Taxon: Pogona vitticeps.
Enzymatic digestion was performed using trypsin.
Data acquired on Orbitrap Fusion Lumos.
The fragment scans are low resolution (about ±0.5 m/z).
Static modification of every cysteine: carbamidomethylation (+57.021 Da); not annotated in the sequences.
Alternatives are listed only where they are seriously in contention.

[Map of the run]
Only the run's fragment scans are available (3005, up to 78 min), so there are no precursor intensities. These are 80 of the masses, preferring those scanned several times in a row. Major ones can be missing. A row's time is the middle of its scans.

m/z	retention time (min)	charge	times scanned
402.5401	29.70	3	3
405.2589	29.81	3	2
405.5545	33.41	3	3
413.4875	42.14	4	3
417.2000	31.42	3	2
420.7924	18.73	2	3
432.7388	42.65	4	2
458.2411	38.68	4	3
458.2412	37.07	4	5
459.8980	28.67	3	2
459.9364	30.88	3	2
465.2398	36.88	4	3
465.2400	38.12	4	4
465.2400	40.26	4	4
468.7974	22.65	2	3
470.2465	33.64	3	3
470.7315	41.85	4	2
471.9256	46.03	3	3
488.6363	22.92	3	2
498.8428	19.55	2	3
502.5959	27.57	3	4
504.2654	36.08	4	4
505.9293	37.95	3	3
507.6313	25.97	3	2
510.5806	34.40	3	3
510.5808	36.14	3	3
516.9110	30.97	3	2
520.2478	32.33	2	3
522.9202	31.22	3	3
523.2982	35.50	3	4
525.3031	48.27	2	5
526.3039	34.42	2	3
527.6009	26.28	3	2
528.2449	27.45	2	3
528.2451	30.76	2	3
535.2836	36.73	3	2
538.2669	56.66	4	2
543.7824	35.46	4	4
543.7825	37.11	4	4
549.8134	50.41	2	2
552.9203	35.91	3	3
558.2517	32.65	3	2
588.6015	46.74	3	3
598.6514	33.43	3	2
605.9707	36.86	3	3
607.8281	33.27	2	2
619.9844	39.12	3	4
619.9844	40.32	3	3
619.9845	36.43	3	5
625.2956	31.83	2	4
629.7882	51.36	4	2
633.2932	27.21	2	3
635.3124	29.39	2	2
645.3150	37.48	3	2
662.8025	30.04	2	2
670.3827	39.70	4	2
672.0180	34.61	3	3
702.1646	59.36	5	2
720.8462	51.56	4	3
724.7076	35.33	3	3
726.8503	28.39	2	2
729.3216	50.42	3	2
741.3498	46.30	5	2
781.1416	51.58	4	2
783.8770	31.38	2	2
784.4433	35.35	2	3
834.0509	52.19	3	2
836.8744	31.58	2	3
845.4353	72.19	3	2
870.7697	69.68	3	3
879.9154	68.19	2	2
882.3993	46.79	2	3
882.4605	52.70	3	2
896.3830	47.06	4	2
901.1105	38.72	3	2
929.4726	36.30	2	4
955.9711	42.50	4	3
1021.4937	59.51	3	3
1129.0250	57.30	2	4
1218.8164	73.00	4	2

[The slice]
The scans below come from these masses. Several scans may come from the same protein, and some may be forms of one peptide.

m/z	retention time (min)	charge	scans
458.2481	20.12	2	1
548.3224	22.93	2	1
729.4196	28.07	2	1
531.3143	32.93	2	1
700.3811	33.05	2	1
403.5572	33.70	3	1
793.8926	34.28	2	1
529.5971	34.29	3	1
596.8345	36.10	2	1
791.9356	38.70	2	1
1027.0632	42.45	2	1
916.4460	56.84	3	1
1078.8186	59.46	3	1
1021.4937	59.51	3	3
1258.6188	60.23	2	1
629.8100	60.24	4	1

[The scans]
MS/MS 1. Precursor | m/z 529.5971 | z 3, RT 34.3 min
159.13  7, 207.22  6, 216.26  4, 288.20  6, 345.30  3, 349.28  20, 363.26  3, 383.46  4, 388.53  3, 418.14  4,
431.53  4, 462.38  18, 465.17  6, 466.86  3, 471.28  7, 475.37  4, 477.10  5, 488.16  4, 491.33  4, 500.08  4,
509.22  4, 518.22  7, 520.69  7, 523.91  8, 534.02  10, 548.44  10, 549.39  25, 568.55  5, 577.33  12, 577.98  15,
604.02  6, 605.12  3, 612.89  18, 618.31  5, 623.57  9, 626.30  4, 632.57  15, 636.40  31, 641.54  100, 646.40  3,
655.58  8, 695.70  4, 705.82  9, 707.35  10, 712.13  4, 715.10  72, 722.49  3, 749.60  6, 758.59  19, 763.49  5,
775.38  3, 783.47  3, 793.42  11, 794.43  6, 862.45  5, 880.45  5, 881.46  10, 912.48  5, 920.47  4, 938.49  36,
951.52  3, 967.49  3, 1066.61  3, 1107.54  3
Labelled peaks: 641.54 y14++; 715.10 y15++; 938.49 y10; 636.40 y6; 549.39 y5; 349.28 y3; 758.59 y16++; 462.38 y4; 612.89 y13++; 632.57 y14-H2O++; 577.33 y12++; 793.42 b9; 534.02 y11++; 881.46 y9; 705.82 y15-H2O++; 523.91 prec-H2O+++; 159.13 b2; 288.20 b3-H2O; 862.45 b10-H2O; 880.45 b10; 920.47 y10-H2O; 775.38 b9-H2O; 951.52 b11; 1066.61 y11; 1107.54 b13-H2O; 363.26 b4
Top candidate: ASFGASKGSSASSISSR
Confidence in the match: 0.99
Source protein: Desmin (DES, A0A6J0THG0)

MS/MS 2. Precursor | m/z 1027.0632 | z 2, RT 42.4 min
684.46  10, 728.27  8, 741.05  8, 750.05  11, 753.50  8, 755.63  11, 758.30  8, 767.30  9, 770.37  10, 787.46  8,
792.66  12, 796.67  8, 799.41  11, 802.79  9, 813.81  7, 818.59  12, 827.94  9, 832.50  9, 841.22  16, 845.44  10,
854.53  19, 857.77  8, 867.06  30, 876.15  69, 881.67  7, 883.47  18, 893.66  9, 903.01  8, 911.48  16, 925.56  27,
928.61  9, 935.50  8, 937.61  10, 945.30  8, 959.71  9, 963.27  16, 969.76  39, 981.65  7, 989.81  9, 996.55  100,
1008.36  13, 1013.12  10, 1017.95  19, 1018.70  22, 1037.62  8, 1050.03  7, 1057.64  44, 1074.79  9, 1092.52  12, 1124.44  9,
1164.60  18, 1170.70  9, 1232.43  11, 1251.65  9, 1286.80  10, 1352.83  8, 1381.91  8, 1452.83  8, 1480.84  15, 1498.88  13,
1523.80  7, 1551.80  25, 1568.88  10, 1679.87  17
Labelled peaks: 996.55 b10; 876.15 b19++; 1057.64 y12; 969.76 y21++; 925.56 b20++; 1551.80 b17; 1017.95 prec-H2O++; 883.47 b9; 1164.60 b12; 1679.87 b18; 1480.84 b16; 770.37 b8; 684.46 y8-NH3; 1251.65 b13; 1170.70 y13; 1352.83 b14; 1452.83 a16; 741.05 b16++; 1523.80 a17
Top candidate: DGRGAAQNIIPASTGAAKAVGK
Confidence in the match: 0.99
Source protein: Glyceraldehyde-3-phosphate dehydrogenase (GAPDH, A0A6J0UNX2)

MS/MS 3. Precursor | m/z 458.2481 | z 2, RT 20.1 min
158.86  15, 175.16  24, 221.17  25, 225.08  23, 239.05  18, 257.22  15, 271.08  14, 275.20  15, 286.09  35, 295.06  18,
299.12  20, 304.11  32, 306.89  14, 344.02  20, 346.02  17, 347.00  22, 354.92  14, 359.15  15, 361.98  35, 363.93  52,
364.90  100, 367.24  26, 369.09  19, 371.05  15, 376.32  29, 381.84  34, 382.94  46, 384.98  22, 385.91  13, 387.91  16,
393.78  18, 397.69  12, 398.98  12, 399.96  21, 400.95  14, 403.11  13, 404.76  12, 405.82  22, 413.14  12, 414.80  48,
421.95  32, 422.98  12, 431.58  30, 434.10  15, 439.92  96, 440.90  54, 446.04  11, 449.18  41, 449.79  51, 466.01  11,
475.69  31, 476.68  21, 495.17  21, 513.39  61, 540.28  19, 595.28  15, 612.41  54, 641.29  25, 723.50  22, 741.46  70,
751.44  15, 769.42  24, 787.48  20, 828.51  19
Labelled peaks: 741.46 y6; 513.39 y4; 612.41 y5; 414.80 y7++; 449.18 prec-H2O++; 286.09 b3-H2O; 304.11 b3; 376.32 y3; 641.29 b6; 175.16 b2; 769.42 b7; 540.28 b5; 828.51 y7; 275.20 y2; 257.22 y2-H2O or y4++; 751.44 b7-H2O; 306.89 y5++
Top candidate: SSEVHTKK
Confidence in the match: 0.99
Source protein: Desmin (DES, A0A6J0THG0)

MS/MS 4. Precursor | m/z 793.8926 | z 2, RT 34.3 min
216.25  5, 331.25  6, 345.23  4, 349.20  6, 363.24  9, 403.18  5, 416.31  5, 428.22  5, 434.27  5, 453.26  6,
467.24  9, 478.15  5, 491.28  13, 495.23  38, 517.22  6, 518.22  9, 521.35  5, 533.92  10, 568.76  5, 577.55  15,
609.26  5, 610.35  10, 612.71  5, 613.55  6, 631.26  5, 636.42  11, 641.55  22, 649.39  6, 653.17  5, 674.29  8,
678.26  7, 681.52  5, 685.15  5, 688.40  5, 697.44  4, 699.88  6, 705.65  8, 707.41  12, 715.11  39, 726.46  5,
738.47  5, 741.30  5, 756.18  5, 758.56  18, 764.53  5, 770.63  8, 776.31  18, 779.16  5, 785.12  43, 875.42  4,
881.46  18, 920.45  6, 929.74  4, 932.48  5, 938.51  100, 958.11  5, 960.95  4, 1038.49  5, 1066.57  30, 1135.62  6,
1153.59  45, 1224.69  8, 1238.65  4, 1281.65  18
Same neutral mass as scan 1, at another charge and at about the same time. The peaks in common include that scan's y9, y10, y11, y11++, y12++, y14++, y15++ and y16++.
Labelled peaks: 938.51 y10; 1153.59 y12; 785.12 prec-H2O++; 715.11 y15++; 1066.57 y11; 641.55 y14++; 1281.65 y14; 758.56 y16++; 776.31 b9-NH3; 881.46 y9; 577.55 y12++; 707.41 y7; 636.42 y6; 533.92 y11++; 363.24 b4; 467.24 b11-H2O++; 1224.69 y13; 649.39 b7; 1135.62 y12-H2O; 331.25 y3-H2O; 920.45 y10-H2O; 349.20 y3; 688.40 b8-H2O; 521.35 b6; 434.27 b5; 1038.49 b12; 416.31 b5-H2O; 631.26 b7-H2O; 345.23 b4-H2O; 1238.65 b14
Top candidate: ASFGASKGSSASSISSR
Confidence in the match: 0.99
Source protein: Desmin (DES, A0A6J0THG0)

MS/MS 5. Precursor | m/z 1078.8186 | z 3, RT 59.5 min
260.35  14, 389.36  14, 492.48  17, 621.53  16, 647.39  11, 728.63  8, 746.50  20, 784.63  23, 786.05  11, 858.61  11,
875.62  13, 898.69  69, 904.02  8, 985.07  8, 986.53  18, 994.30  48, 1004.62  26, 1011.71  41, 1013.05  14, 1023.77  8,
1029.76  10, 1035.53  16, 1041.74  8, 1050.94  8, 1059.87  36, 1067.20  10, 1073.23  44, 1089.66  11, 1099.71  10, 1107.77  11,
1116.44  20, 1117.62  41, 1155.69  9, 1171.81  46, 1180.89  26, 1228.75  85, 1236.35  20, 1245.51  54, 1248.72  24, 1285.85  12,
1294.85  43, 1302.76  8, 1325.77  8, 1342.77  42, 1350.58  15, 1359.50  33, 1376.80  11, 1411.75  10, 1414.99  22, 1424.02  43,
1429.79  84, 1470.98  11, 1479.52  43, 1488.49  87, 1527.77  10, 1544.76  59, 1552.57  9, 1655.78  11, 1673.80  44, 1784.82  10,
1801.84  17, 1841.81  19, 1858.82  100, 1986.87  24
Labelled peaks: 1858.82 y16; 1488.49 y25++; 1228.75 y10; 1429.79 y12; 898.69 y7; 1544.76 y13; 1245.51 y21++; 994.30 y17++; 1171.81 y9; 1673.80 y14; 1073.23 prec-H2O+++; 1294.85 y22++; 1424.02 y24++; 1479.52 y25-H2O++; 1342.77 y11; 1011.71 y8; 1117.62 b9; 1059.87 y18++; 1359.50 y23++; 1180.89 y20++; 1004.62 b8; 1986.87 y17; 1248.72 b10; 784.63 y6; 1414.99 y24-H2O++; 746.50 b6; 1236.35 y21-H2O++; 1116.44 y19++; 986.53 b8-H2O; 1801.84 y15; 492.48 y4; 621.53 y5; 1035.53 y26+++; 389.36 b3; 260.35 b2; 875.62 b7; 1285.85 y22-H2O++; 1376.80 b11; 858.61 b7-NH3; 1089.66 a9; 647.39 b5; 1527.77 y13-NH3; 1099.71 b9-H2O; 1784.82 y15-NH3; 1411.75 y12-H2O; 1552.57 y26++; 985.07 y17-H2O++; 728.63 b6-H2O; 1023.77 b18-H2O++; 1325.77 y11-NH3
Top candidate: MKEEEVEELMKGQEDSNGCINYEAFVR
Confidence in the match: 0.99
Source protein: Calglandulin (MYL1, A0A6J0SRC1)

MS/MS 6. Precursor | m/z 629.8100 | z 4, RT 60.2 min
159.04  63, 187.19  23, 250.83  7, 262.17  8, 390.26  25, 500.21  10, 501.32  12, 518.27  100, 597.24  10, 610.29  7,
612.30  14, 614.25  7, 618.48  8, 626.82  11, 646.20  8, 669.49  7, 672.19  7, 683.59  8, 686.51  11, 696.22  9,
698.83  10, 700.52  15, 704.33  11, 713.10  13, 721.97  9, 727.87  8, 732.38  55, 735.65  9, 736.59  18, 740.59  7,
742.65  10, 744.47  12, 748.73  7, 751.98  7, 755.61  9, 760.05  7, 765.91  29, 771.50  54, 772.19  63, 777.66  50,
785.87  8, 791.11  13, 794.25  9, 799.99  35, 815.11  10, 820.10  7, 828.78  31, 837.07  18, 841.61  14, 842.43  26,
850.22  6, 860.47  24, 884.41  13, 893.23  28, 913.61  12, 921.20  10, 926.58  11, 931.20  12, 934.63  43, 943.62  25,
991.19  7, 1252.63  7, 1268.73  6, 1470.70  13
Labelled peaks: 518.27 y4; 159.04 a2; 732.38 y6; 777.66 y19+++; 934.63 b16-H2O++; 828.78 b14++; 893.23 b15++ or y14++; 842.43 y7-H2O; 390.26 y3; 943.62 b16++; 860.47 y7; 187.19 b2; 501.32 y4-NH3; 500.21 y4-H2O; 262.17 y2; 820.10 b14-H2O++; 614.25 y5-NH3; 991.19 b17-H2O++; 672.19 y16+++; 748.73 y18+++
Top candidate: SVSDNDIRKYEMFAQTLQQSR
Confidence in the match: 0.99
Source protein: Transitional endoplasmic reticulum ATPase (VCP, A0ABM5FUS6)

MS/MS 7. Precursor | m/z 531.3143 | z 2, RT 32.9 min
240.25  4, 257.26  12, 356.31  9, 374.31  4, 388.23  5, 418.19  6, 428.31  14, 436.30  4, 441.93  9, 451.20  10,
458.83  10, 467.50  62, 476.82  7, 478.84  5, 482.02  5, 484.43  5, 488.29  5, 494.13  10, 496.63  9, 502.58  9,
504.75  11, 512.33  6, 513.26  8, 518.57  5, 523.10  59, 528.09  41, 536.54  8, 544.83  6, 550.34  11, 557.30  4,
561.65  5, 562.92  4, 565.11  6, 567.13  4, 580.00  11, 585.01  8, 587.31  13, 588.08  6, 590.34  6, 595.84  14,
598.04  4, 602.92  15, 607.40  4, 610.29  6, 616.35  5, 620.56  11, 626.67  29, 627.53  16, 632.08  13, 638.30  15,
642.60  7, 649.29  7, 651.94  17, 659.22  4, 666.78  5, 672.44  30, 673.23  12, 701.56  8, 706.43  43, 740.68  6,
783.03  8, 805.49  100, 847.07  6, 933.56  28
Labelled peaks: 805.49 y8; 467.50 y9++; 706.43 y7; 933.56 y9; 257.26 b2; 550.34 y5; 356.31 b3; 512.33 b5; 418.19 y4-H2O; 484.43 a5; 436.30 y4; 240.25 b2-NH3
Top candidate: KKVGVNGFGR
Confidence in the match: 0.99
Source protein: Glyceraldehyde-3-phosphate dehydrogenase (GAPDH, A0A6J0UNX2)

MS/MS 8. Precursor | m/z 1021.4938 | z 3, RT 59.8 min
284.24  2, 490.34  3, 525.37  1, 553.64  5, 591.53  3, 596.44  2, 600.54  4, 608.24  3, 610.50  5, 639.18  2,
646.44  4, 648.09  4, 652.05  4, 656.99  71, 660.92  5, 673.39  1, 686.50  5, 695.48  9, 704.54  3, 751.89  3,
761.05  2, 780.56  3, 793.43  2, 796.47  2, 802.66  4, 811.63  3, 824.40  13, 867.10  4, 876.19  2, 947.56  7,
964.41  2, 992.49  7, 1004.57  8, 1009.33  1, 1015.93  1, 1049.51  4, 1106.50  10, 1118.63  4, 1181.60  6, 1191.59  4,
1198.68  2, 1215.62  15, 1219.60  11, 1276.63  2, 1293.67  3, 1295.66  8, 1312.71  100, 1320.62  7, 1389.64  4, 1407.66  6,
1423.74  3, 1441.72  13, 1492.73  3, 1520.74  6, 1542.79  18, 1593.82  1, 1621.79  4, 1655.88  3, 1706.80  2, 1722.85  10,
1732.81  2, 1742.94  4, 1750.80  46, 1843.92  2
Labelled peaks: 1312.71 y13; 656.99 y13++; 1750.80 b17; 1542.79 y15; 1215.62 y12; 824.40 b7; 1441.72 y14; 1219.60 b12; 1722.85 a17; 1106.50 b11; 695.48 b14-H2O++ or b6; 1295.66 y13-NH3; 1004.57 y10; 947.56 y9; 992.49 b9; 1320.62 b13; 1520.74 b15; 1407.66 b14; 610.50 b12++; 660.92 b13++; 1621.79 b16; 867.10 b17-H2O++; 1742.94 y17; 646.44 y6; 1049.51 b10; 1389.64 b14-H2O; 1118.63 y11; 1191.59 a12; 811.63 b16++; 1655.88 y16; 1423.74 y14-H2O; 704.54 b14++; 490.34 y4; 751.89 b15-H2O++; 1732.81 b17-H2O; 793.43 y7; 1198.68 y12-NH3; 796.47 a7; 1843.92 y18
Top candidate: SGRFSCEPAGGLTSLTEPPNGPGFGVRSDL
Confidence in the match: 0.99
Source protein: NADH dehydrogenase [ubiquinone] flavoprotein 2, mitochondrial (NDUFV2, A0A6J0TPX2)

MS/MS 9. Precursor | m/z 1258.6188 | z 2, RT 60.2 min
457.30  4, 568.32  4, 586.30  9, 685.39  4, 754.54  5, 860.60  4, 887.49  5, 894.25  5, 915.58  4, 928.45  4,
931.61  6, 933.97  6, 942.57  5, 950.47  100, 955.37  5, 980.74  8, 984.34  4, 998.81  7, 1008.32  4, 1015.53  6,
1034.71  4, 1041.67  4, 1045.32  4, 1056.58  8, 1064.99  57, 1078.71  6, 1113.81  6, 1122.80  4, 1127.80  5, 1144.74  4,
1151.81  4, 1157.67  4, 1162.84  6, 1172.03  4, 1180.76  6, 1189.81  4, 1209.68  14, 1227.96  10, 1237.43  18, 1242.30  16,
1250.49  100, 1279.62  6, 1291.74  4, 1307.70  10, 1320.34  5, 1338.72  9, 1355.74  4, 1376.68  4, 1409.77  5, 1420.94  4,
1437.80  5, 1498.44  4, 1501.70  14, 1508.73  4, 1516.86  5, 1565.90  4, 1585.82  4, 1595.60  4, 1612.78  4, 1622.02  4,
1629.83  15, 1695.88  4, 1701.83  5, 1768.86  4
Labelled peaks: 950.47 y15++; 1250.49 prec-NH3++; 1064.99 y17++; 1629.83 y13; 1501.70 y12; 1209.68 y10; 1307.70 b11; 1338.72 y11; 1078.71 y9; 931.61 y8; 1015.53 b9; 887.49 b8; 860.60 y7; 1612.78 y13-NH3; 1585.82 b13; 1768.86 y14-NH3
Top candidate: SVSDNDIRKYEMFAQTLQQSR
Confidence in the match: 0.99
Source protein: Transitional endoplasmic reticulum ATPase (VCP, A0ABM5FUS6)

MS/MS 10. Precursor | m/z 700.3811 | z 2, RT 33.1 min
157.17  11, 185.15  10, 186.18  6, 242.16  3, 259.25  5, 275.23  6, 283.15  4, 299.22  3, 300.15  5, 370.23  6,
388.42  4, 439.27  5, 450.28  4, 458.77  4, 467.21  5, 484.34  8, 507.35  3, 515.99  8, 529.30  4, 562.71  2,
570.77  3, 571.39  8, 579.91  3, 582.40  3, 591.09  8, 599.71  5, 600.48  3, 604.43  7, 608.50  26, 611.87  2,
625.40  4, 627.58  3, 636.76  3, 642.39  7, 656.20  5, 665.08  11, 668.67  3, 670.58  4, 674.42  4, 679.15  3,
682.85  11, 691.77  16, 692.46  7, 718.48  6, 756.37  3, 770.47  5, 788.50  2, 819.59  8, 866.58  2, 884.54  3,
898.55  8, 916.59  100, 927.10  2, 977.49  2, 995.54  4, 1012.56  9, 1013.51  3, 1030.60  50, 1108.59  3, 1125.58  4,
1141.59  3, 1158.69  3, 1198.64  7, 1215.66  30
Labelled peaks: 916.59 y8; 1030.60 y9; 1215.66 y11; 608.50 y11++; 691.77 prec-H2O++; 665.08 y12++; 157.17 a2; 185.15 b2; 1012.56 b10; 484.34 b5; 898.55 y8-H2O; 515.99 y9++; 819.59 y7; 1198.64 y11-NH3; 604.43 y5; 370.23 b4; 718.48 y6; 275.23 y2; 467.21 b5-NH3; 388.42 y3; 995.54 b10-NH3; 1125.58 b11; 458.77 y8++; 579.91 y10++; 242.16 b3; 1158.69 y10; 1141.59 y10-NH3; 1108.59 b11-NH3
Top candidate: ALGQNPTNSEIKK
Confidence in the match: 0.99
Source protein: Calglandulin (MYL1, A0A6J0SRC1)

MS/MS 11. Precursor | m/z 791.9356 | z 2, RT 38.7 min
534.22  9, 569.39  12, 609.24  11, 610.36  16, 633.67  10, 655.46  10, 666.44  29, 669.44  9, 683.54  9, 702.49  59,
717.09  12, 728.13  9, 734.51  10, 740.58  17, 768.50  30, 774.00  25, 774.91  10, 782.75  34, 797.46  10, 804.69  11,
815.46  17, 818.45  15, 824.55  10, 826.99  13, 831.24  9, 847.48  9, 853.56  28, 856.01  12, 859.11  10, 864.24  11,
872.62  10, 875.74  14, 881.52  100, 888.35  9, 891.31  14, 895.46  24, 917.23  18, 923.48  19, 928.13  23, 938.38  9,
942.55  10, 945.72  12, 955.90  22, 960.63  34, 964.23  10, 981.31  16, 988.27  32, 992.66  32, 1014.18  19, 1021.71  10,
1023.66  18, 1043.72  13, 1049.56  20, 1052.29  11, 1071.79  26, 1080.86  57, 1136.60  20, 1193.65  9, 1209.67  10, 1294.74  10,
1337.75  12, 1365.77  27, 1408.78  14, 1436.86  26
Labelled peaks: 881.52 b9; 702.49 y8; 960.63 b10-H2O; 782.75 prec-H2O++; 768.50 b8; 1365.77 b15; 1436.86 b16; 1136.60 b12; 1049.56 b11; 815.46 y9; 797.46 y9-H2O; 655.46 b7; 1294.74 b14; 534.22 y6
Top candidate: GRGAAQNIIPASTGAAK
Confidence in the match: 0.99
Source protein: Glyceraldehyde-3-phosphate dehydrogenase (GAPDH, A0A6J0UNX2)

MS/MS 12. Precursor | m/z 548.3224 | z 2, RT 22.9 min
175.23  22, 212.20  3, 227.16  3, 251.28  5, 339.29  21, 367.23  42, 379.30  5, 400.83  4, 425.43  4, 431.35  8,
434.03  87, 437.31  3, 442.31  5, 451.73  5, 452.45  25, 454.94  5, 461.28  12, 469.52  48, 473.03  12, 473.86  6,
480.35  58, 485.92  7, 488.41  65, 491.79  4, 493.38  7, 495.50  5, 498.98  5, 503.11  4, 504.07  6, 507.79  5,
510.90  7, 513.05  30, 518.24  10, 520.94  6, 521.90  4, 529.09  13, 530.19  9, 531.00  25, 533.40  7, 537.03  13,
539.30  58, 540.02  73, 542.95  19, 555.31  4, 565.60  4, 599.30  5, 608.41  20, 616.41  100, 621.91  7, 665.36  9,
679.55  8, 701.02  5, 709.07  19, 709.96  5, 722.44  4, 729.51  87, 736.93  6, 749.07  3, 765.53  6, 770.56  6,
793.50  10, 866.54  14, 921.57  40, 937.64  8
Labelled peaks: 616.41 y6; 729.51 y7; 434.03 y8++; 488.41 y5; 480.35 b5; 539.30 prec-H2O++; 469.52 y9++; 367.23 b4; 921.57 b10; 513.05 y10++; 175.23 y1; 339.29 a4; 608.41 b6; 866.54 y8; 461.28 b10++; 793.50 b9; 665.36 b7; 937.64 y9; 431.35 y4; 765.53 a9; 722.44 b8; 212.20 b3-H2O
Top candidate: ASAHLKGGAKR
Confidence in the match: 0.99
Source protein: Glyceraldehyde-3-phosphate dehydrogenase (GAPDH, A0A6J0UNX2)

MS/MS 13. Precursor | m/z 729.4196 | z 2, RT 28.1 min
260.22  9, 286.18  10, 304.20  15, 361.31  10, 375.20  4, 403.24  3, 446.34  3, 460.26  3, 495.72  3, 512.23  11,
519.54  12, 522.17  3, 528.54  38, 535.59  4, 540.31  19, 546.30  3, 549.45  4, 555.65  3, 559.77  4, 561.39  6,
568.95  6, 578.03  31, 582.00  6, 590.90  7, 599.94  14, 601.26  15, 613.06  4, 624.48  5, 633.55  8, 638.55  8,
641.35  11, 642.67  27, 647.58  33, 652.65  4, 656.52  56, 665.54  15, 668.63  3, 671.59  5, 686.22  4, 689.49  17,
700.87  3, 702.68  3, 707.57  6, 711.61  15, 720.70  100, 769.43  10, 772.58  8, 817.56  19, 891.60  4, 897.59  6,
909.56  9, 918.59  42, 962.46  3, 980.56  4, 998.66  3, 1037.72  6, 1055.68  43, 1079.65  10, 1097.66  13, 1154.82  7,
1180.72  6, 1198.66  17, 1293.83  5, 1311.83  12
Against scan 3, this peptide measures about 542.34 Da heavier. The peaks in common include that scan's b3, b5, b6 and b7. Moved by the same mass, divided by the ion's charge: that scan's y2 to 817.56 (y7 here), y3 to 918.59 (y8 here), y4 to 1055.68 (y9 here), y5 to 1154.82 (y10 here), y5++ to 578.03 (y10++ here).
Labelled peaks: 720.70 prec-H2O++; 656.52 b12++; 1055.68 y9; 918.59 y8; 528.54 y9++; 647.58 b12-H2O++; 578.03 y10++; 642.67 y11++; 540.31 b5; 817.56 y7; 1198.66 b11; 689.49 y6; 304.20 b3; 599.94 b11++; 1097.66 b10; 519.54 y9-H2O++; 1311.83 b12; 512.23 a5; 641.35 b6; 769.43 b7; 286.18 b3-H2O; 361.31 y3; 1079.65 b10-H2O; 260.22 y2; 633.55 y11-H2O++; 1154.82 y10; 897.59 b8; 561.39 y5; 568.95 y10-H2O++; 1037.72 y9-H2O; 1180.72 b11-H2O; 1293.83 b12-H2O; 671.59 y6-H2O; 375.20 a4; 980.56 b9-H2O; 998.66 b9; 403.24 b4; 522.17 b5-H2O
Top candidate: SSEVHTKKTVTIK
Confidence in the match: 0.99
Source protein: Desmin (DES, A0A6J0THG0)

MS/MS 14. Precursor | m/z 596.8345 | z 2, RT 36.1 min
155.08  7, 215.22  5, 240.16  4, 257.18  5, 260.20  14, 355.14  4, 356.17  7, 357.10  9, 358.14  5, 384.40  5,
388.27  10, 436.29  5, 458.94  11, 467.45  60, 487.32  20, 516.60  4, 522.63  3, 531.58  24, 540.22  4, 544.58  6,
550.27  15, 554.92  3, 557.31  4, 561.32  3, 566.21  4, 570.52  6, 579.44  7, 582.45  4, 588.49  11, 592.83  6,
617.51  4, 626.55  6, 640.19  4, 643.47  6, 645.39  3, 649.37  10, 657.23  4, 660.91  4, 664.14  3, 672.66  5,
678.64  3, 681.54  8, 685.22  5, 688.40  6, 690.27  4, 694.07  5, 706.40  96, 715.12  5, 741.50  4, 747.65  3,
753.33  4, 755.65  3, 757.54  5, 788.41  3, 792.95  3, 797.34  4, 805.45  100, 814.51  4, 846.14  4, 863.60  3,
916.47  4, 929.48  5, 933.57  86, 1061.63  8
Relative to scan 7, this peptide measures about 131.04 Da heavier. Shared peaks include scan 7's y4, y5, y7, y8, y9 and y9++. Moved by the same mass: scan 7's b2 to 388.27 (b3 here), b3 to 487.32 (b4 here), b5 to 643.47 (b6 here).
Labelled peaks: 805.45 y8; 706.40 y7; 933.57 y9; 467.45 y9++; 531.58 y10++; 487.32 b4; 550.27 y5; 260.20 b2; 388.27 b3; 649.37 y6; 1061.63 y10; 643.47 b6; 688.40 y7-H2O; 436.29 y4; 757.54 b7; 215.22 y2-NH3; 814.51 b8; 788.41 y8-NH3
Top candidate: MKKVGVNGFGR
Confidence in the match: 0.99
Source protein: Glyceraldehyde-3-phosphate dehydrogenase (GAPDH, A0A6J0UNX2)

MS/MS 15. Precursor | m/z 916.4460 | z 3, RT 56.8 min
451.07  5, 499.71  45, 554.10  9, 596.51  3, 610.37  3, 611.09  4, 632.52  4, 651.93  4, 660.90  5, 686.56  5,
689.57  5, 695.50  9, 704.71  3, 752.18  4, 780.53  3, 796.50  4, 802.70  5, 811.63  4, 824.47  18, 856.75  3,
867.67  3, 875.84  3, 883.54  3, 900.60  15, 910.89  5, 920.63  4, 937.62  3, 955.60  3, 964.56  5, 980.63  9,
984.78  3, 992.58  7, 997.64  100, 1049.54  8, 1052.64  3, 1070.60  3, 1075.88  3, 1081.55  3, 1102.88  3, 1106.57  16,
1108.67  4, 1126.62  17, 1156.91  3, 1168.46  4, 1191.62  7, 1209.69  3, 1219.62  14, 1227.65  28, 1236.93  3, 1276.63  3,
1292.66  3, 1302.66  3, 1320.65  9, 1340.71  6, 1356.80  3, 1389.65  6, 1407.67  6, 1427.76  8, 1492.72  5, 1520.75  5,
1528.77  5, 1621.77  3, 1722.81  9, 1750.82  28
Against scan 8, this peptide measures about 315.14 Da lighter. Recurring here: scan 8's b12++, b13, b13++, b14, b15, b16, b16++ and b17. Moved by the same mass, divided by the ion's charge: that scan's y9 to 632.52 (y6 here), y10 to 689.57 (y7 here), y12 to 900.60 (y9 here), y13 to 997.64 (y10 here), y13++ to 499.71 (y10++ here).
Labelled peaks: 997.64 y10; 499.71 y10++; 1227.65 y12; 1750.82 b17; 824.47 b7; 1126.62 y11; 1106.57 b11; 900.60 y9; 1219.62 b12; 554.10 b11++; 980.63 y10-NH3; 1320.65 b13; 695.50 b14-H2O++ or b6; 1049.54 b10; 1427.76 y14; 992.58 b9; 1191.62 a12; 1407.67 b14; 1389.65 b14-H2O; 1340.71 y13; 689.57 y7; 1520.75 b15; 660.90 b13++; 1528.77 y15; 632.52 y6; 1108.67 y11-H2O; 811.63 b16++; 1621.77 b16; 610.37 b12++; 883.54 y9-NH3
Top candidate: SGRFSCEPAGGLTSLTEPPNGPGFGVR
Confidence in the match: 0.99
Source protein: NADH dehydrogenase [ubiquinone] flavoprotein 2, mitochondrial (NDUFV2, A0A6J0TPX2)

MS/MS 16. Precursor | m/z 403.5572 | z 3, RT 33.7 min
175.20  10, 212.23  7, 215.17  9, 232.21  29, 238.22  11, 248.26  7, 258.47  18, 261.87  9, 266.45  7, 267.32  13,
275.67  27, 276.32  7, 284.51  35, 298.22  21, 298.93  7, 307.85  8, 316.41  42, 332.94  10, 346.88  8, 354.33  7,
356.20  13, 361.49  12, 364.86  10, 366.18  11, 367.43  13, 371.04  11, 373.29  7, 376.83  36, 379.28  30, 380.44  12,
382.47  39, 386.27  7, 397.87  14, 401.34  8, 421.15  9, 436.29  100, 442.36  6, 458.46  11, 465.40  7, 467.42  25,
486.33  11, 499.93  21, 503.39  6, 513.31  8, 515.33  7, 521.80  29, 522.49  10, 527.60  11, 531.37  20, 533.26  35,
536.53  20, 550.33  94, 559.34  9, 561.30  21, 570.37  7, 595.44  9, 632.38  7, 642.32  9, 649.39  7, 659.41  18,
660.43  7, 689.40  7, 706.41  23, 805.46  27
Against scan 14, the neutral mass is about 16.00 Da heavier. Recurring here: scan 14's y4, y5, y6, y7, y8, y9++ and y10++. Moved by the same mass: that scan's b4 to 503.39, b6 to 659.41.
Labelled peaks: 436.29 y4; 550.33 y5; 533.26 y5-NH3; 379.28 y3; 232.21 y2; 275.67 y5++; 805.46 y8; 467.42 y9++; 706.41 y7; 531.37 y10++; 659.41 b6; 397.87 prec-H2O+++; 486.33 b4-NH3; 175.20 y1; 215.17 y2-NH3; 386.27 b3-H2O; 649.39 y6; 689.40 y7-NH3; 632.38 y6-NH3; 248.26 a2; 660.43 b6 M+1; 503.39 b4
Top candidate: M[Oxidation]KKVGVNGFGR
Confidence in the match: 0.99
Source protein: Glyceraldehyde-3-phosphate dehydrogenase (GAPDH, A0A6J0UNX2)

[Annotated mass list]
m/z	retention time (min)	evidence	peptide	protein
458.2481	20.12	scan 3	SSEVHTKK	DES
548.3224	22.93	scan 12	ASAHLKGGAKR	GAPDH
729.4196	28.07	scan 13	SSEVHTKKTVTIK	DES
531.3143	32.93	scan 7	KKVGVNGFGR	GAPDH
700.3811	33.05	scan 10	ALGQNPTNSEIKK	MYL1
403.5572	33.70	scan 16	M[Oxidation]KKVGVNGFGR	GAPDH
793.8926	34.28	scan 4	ASFGASKGSSASSISSR	DES
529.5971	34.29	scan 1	ASFGASKGSSASSISSR	DES
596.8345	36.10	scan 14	MKKVGVNGFGR	GAPDH
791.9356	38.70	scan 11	GRGAAQNIIPASTGAAK	GAPDH
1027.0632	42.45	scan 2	DGRGAAQNIIPASTGAAKAVGK	GAPDH
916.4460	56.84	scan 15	SGRFSCEPAGGLTSLTEPPNGPGFGVR	NDUFV2
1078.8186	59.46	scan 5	MKEEEVEELMKGQEDSNGCINYEAFVR	MYL1
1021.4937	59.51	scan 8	SGRFSCEPAGGLTSLTEPPNGPGFGVRSDL	NDUFV2
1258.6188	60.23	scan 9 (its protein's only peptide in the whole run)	SVSDNDIRKYEMFAQTLQQSR	VCP (rests on one peptide)
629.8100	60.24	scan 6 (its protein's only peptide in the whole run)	SVSDNDIRKYEMFAQTLQQSR	VCP (rests on one peptide)

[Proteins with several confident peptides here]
- Scans 1, 3, 4 and 13: 3 peptides of Desmin (DES, A0A6J0THG0). These scans cover residues 30-46 and 429-441 of its 462 residues.
- Scans 2, 7, 11, 12, 14 and 16: 5 peptides of Glyceraldehyde-3-phosphate dehydrogenase (GAPDH, A0A6J0UNX2). These scans cover residues 1-11, 106-116 and 196-217 of its 333 residues.
- Scans 5 and 10: 2 peptides of Calglandulin (MYL1, A0A6J0SRC1). These scans cover residues 76-88 and 158-184 of its 189 residues.
- Scans 8 and 15: 2 peptides of NADH dehydrogenase [ubiquinone] flavoprotein 2, mitochondrial (NDUFV2, A0A6J0TPX2). These scans cover residues 216-245 of its 245 residues.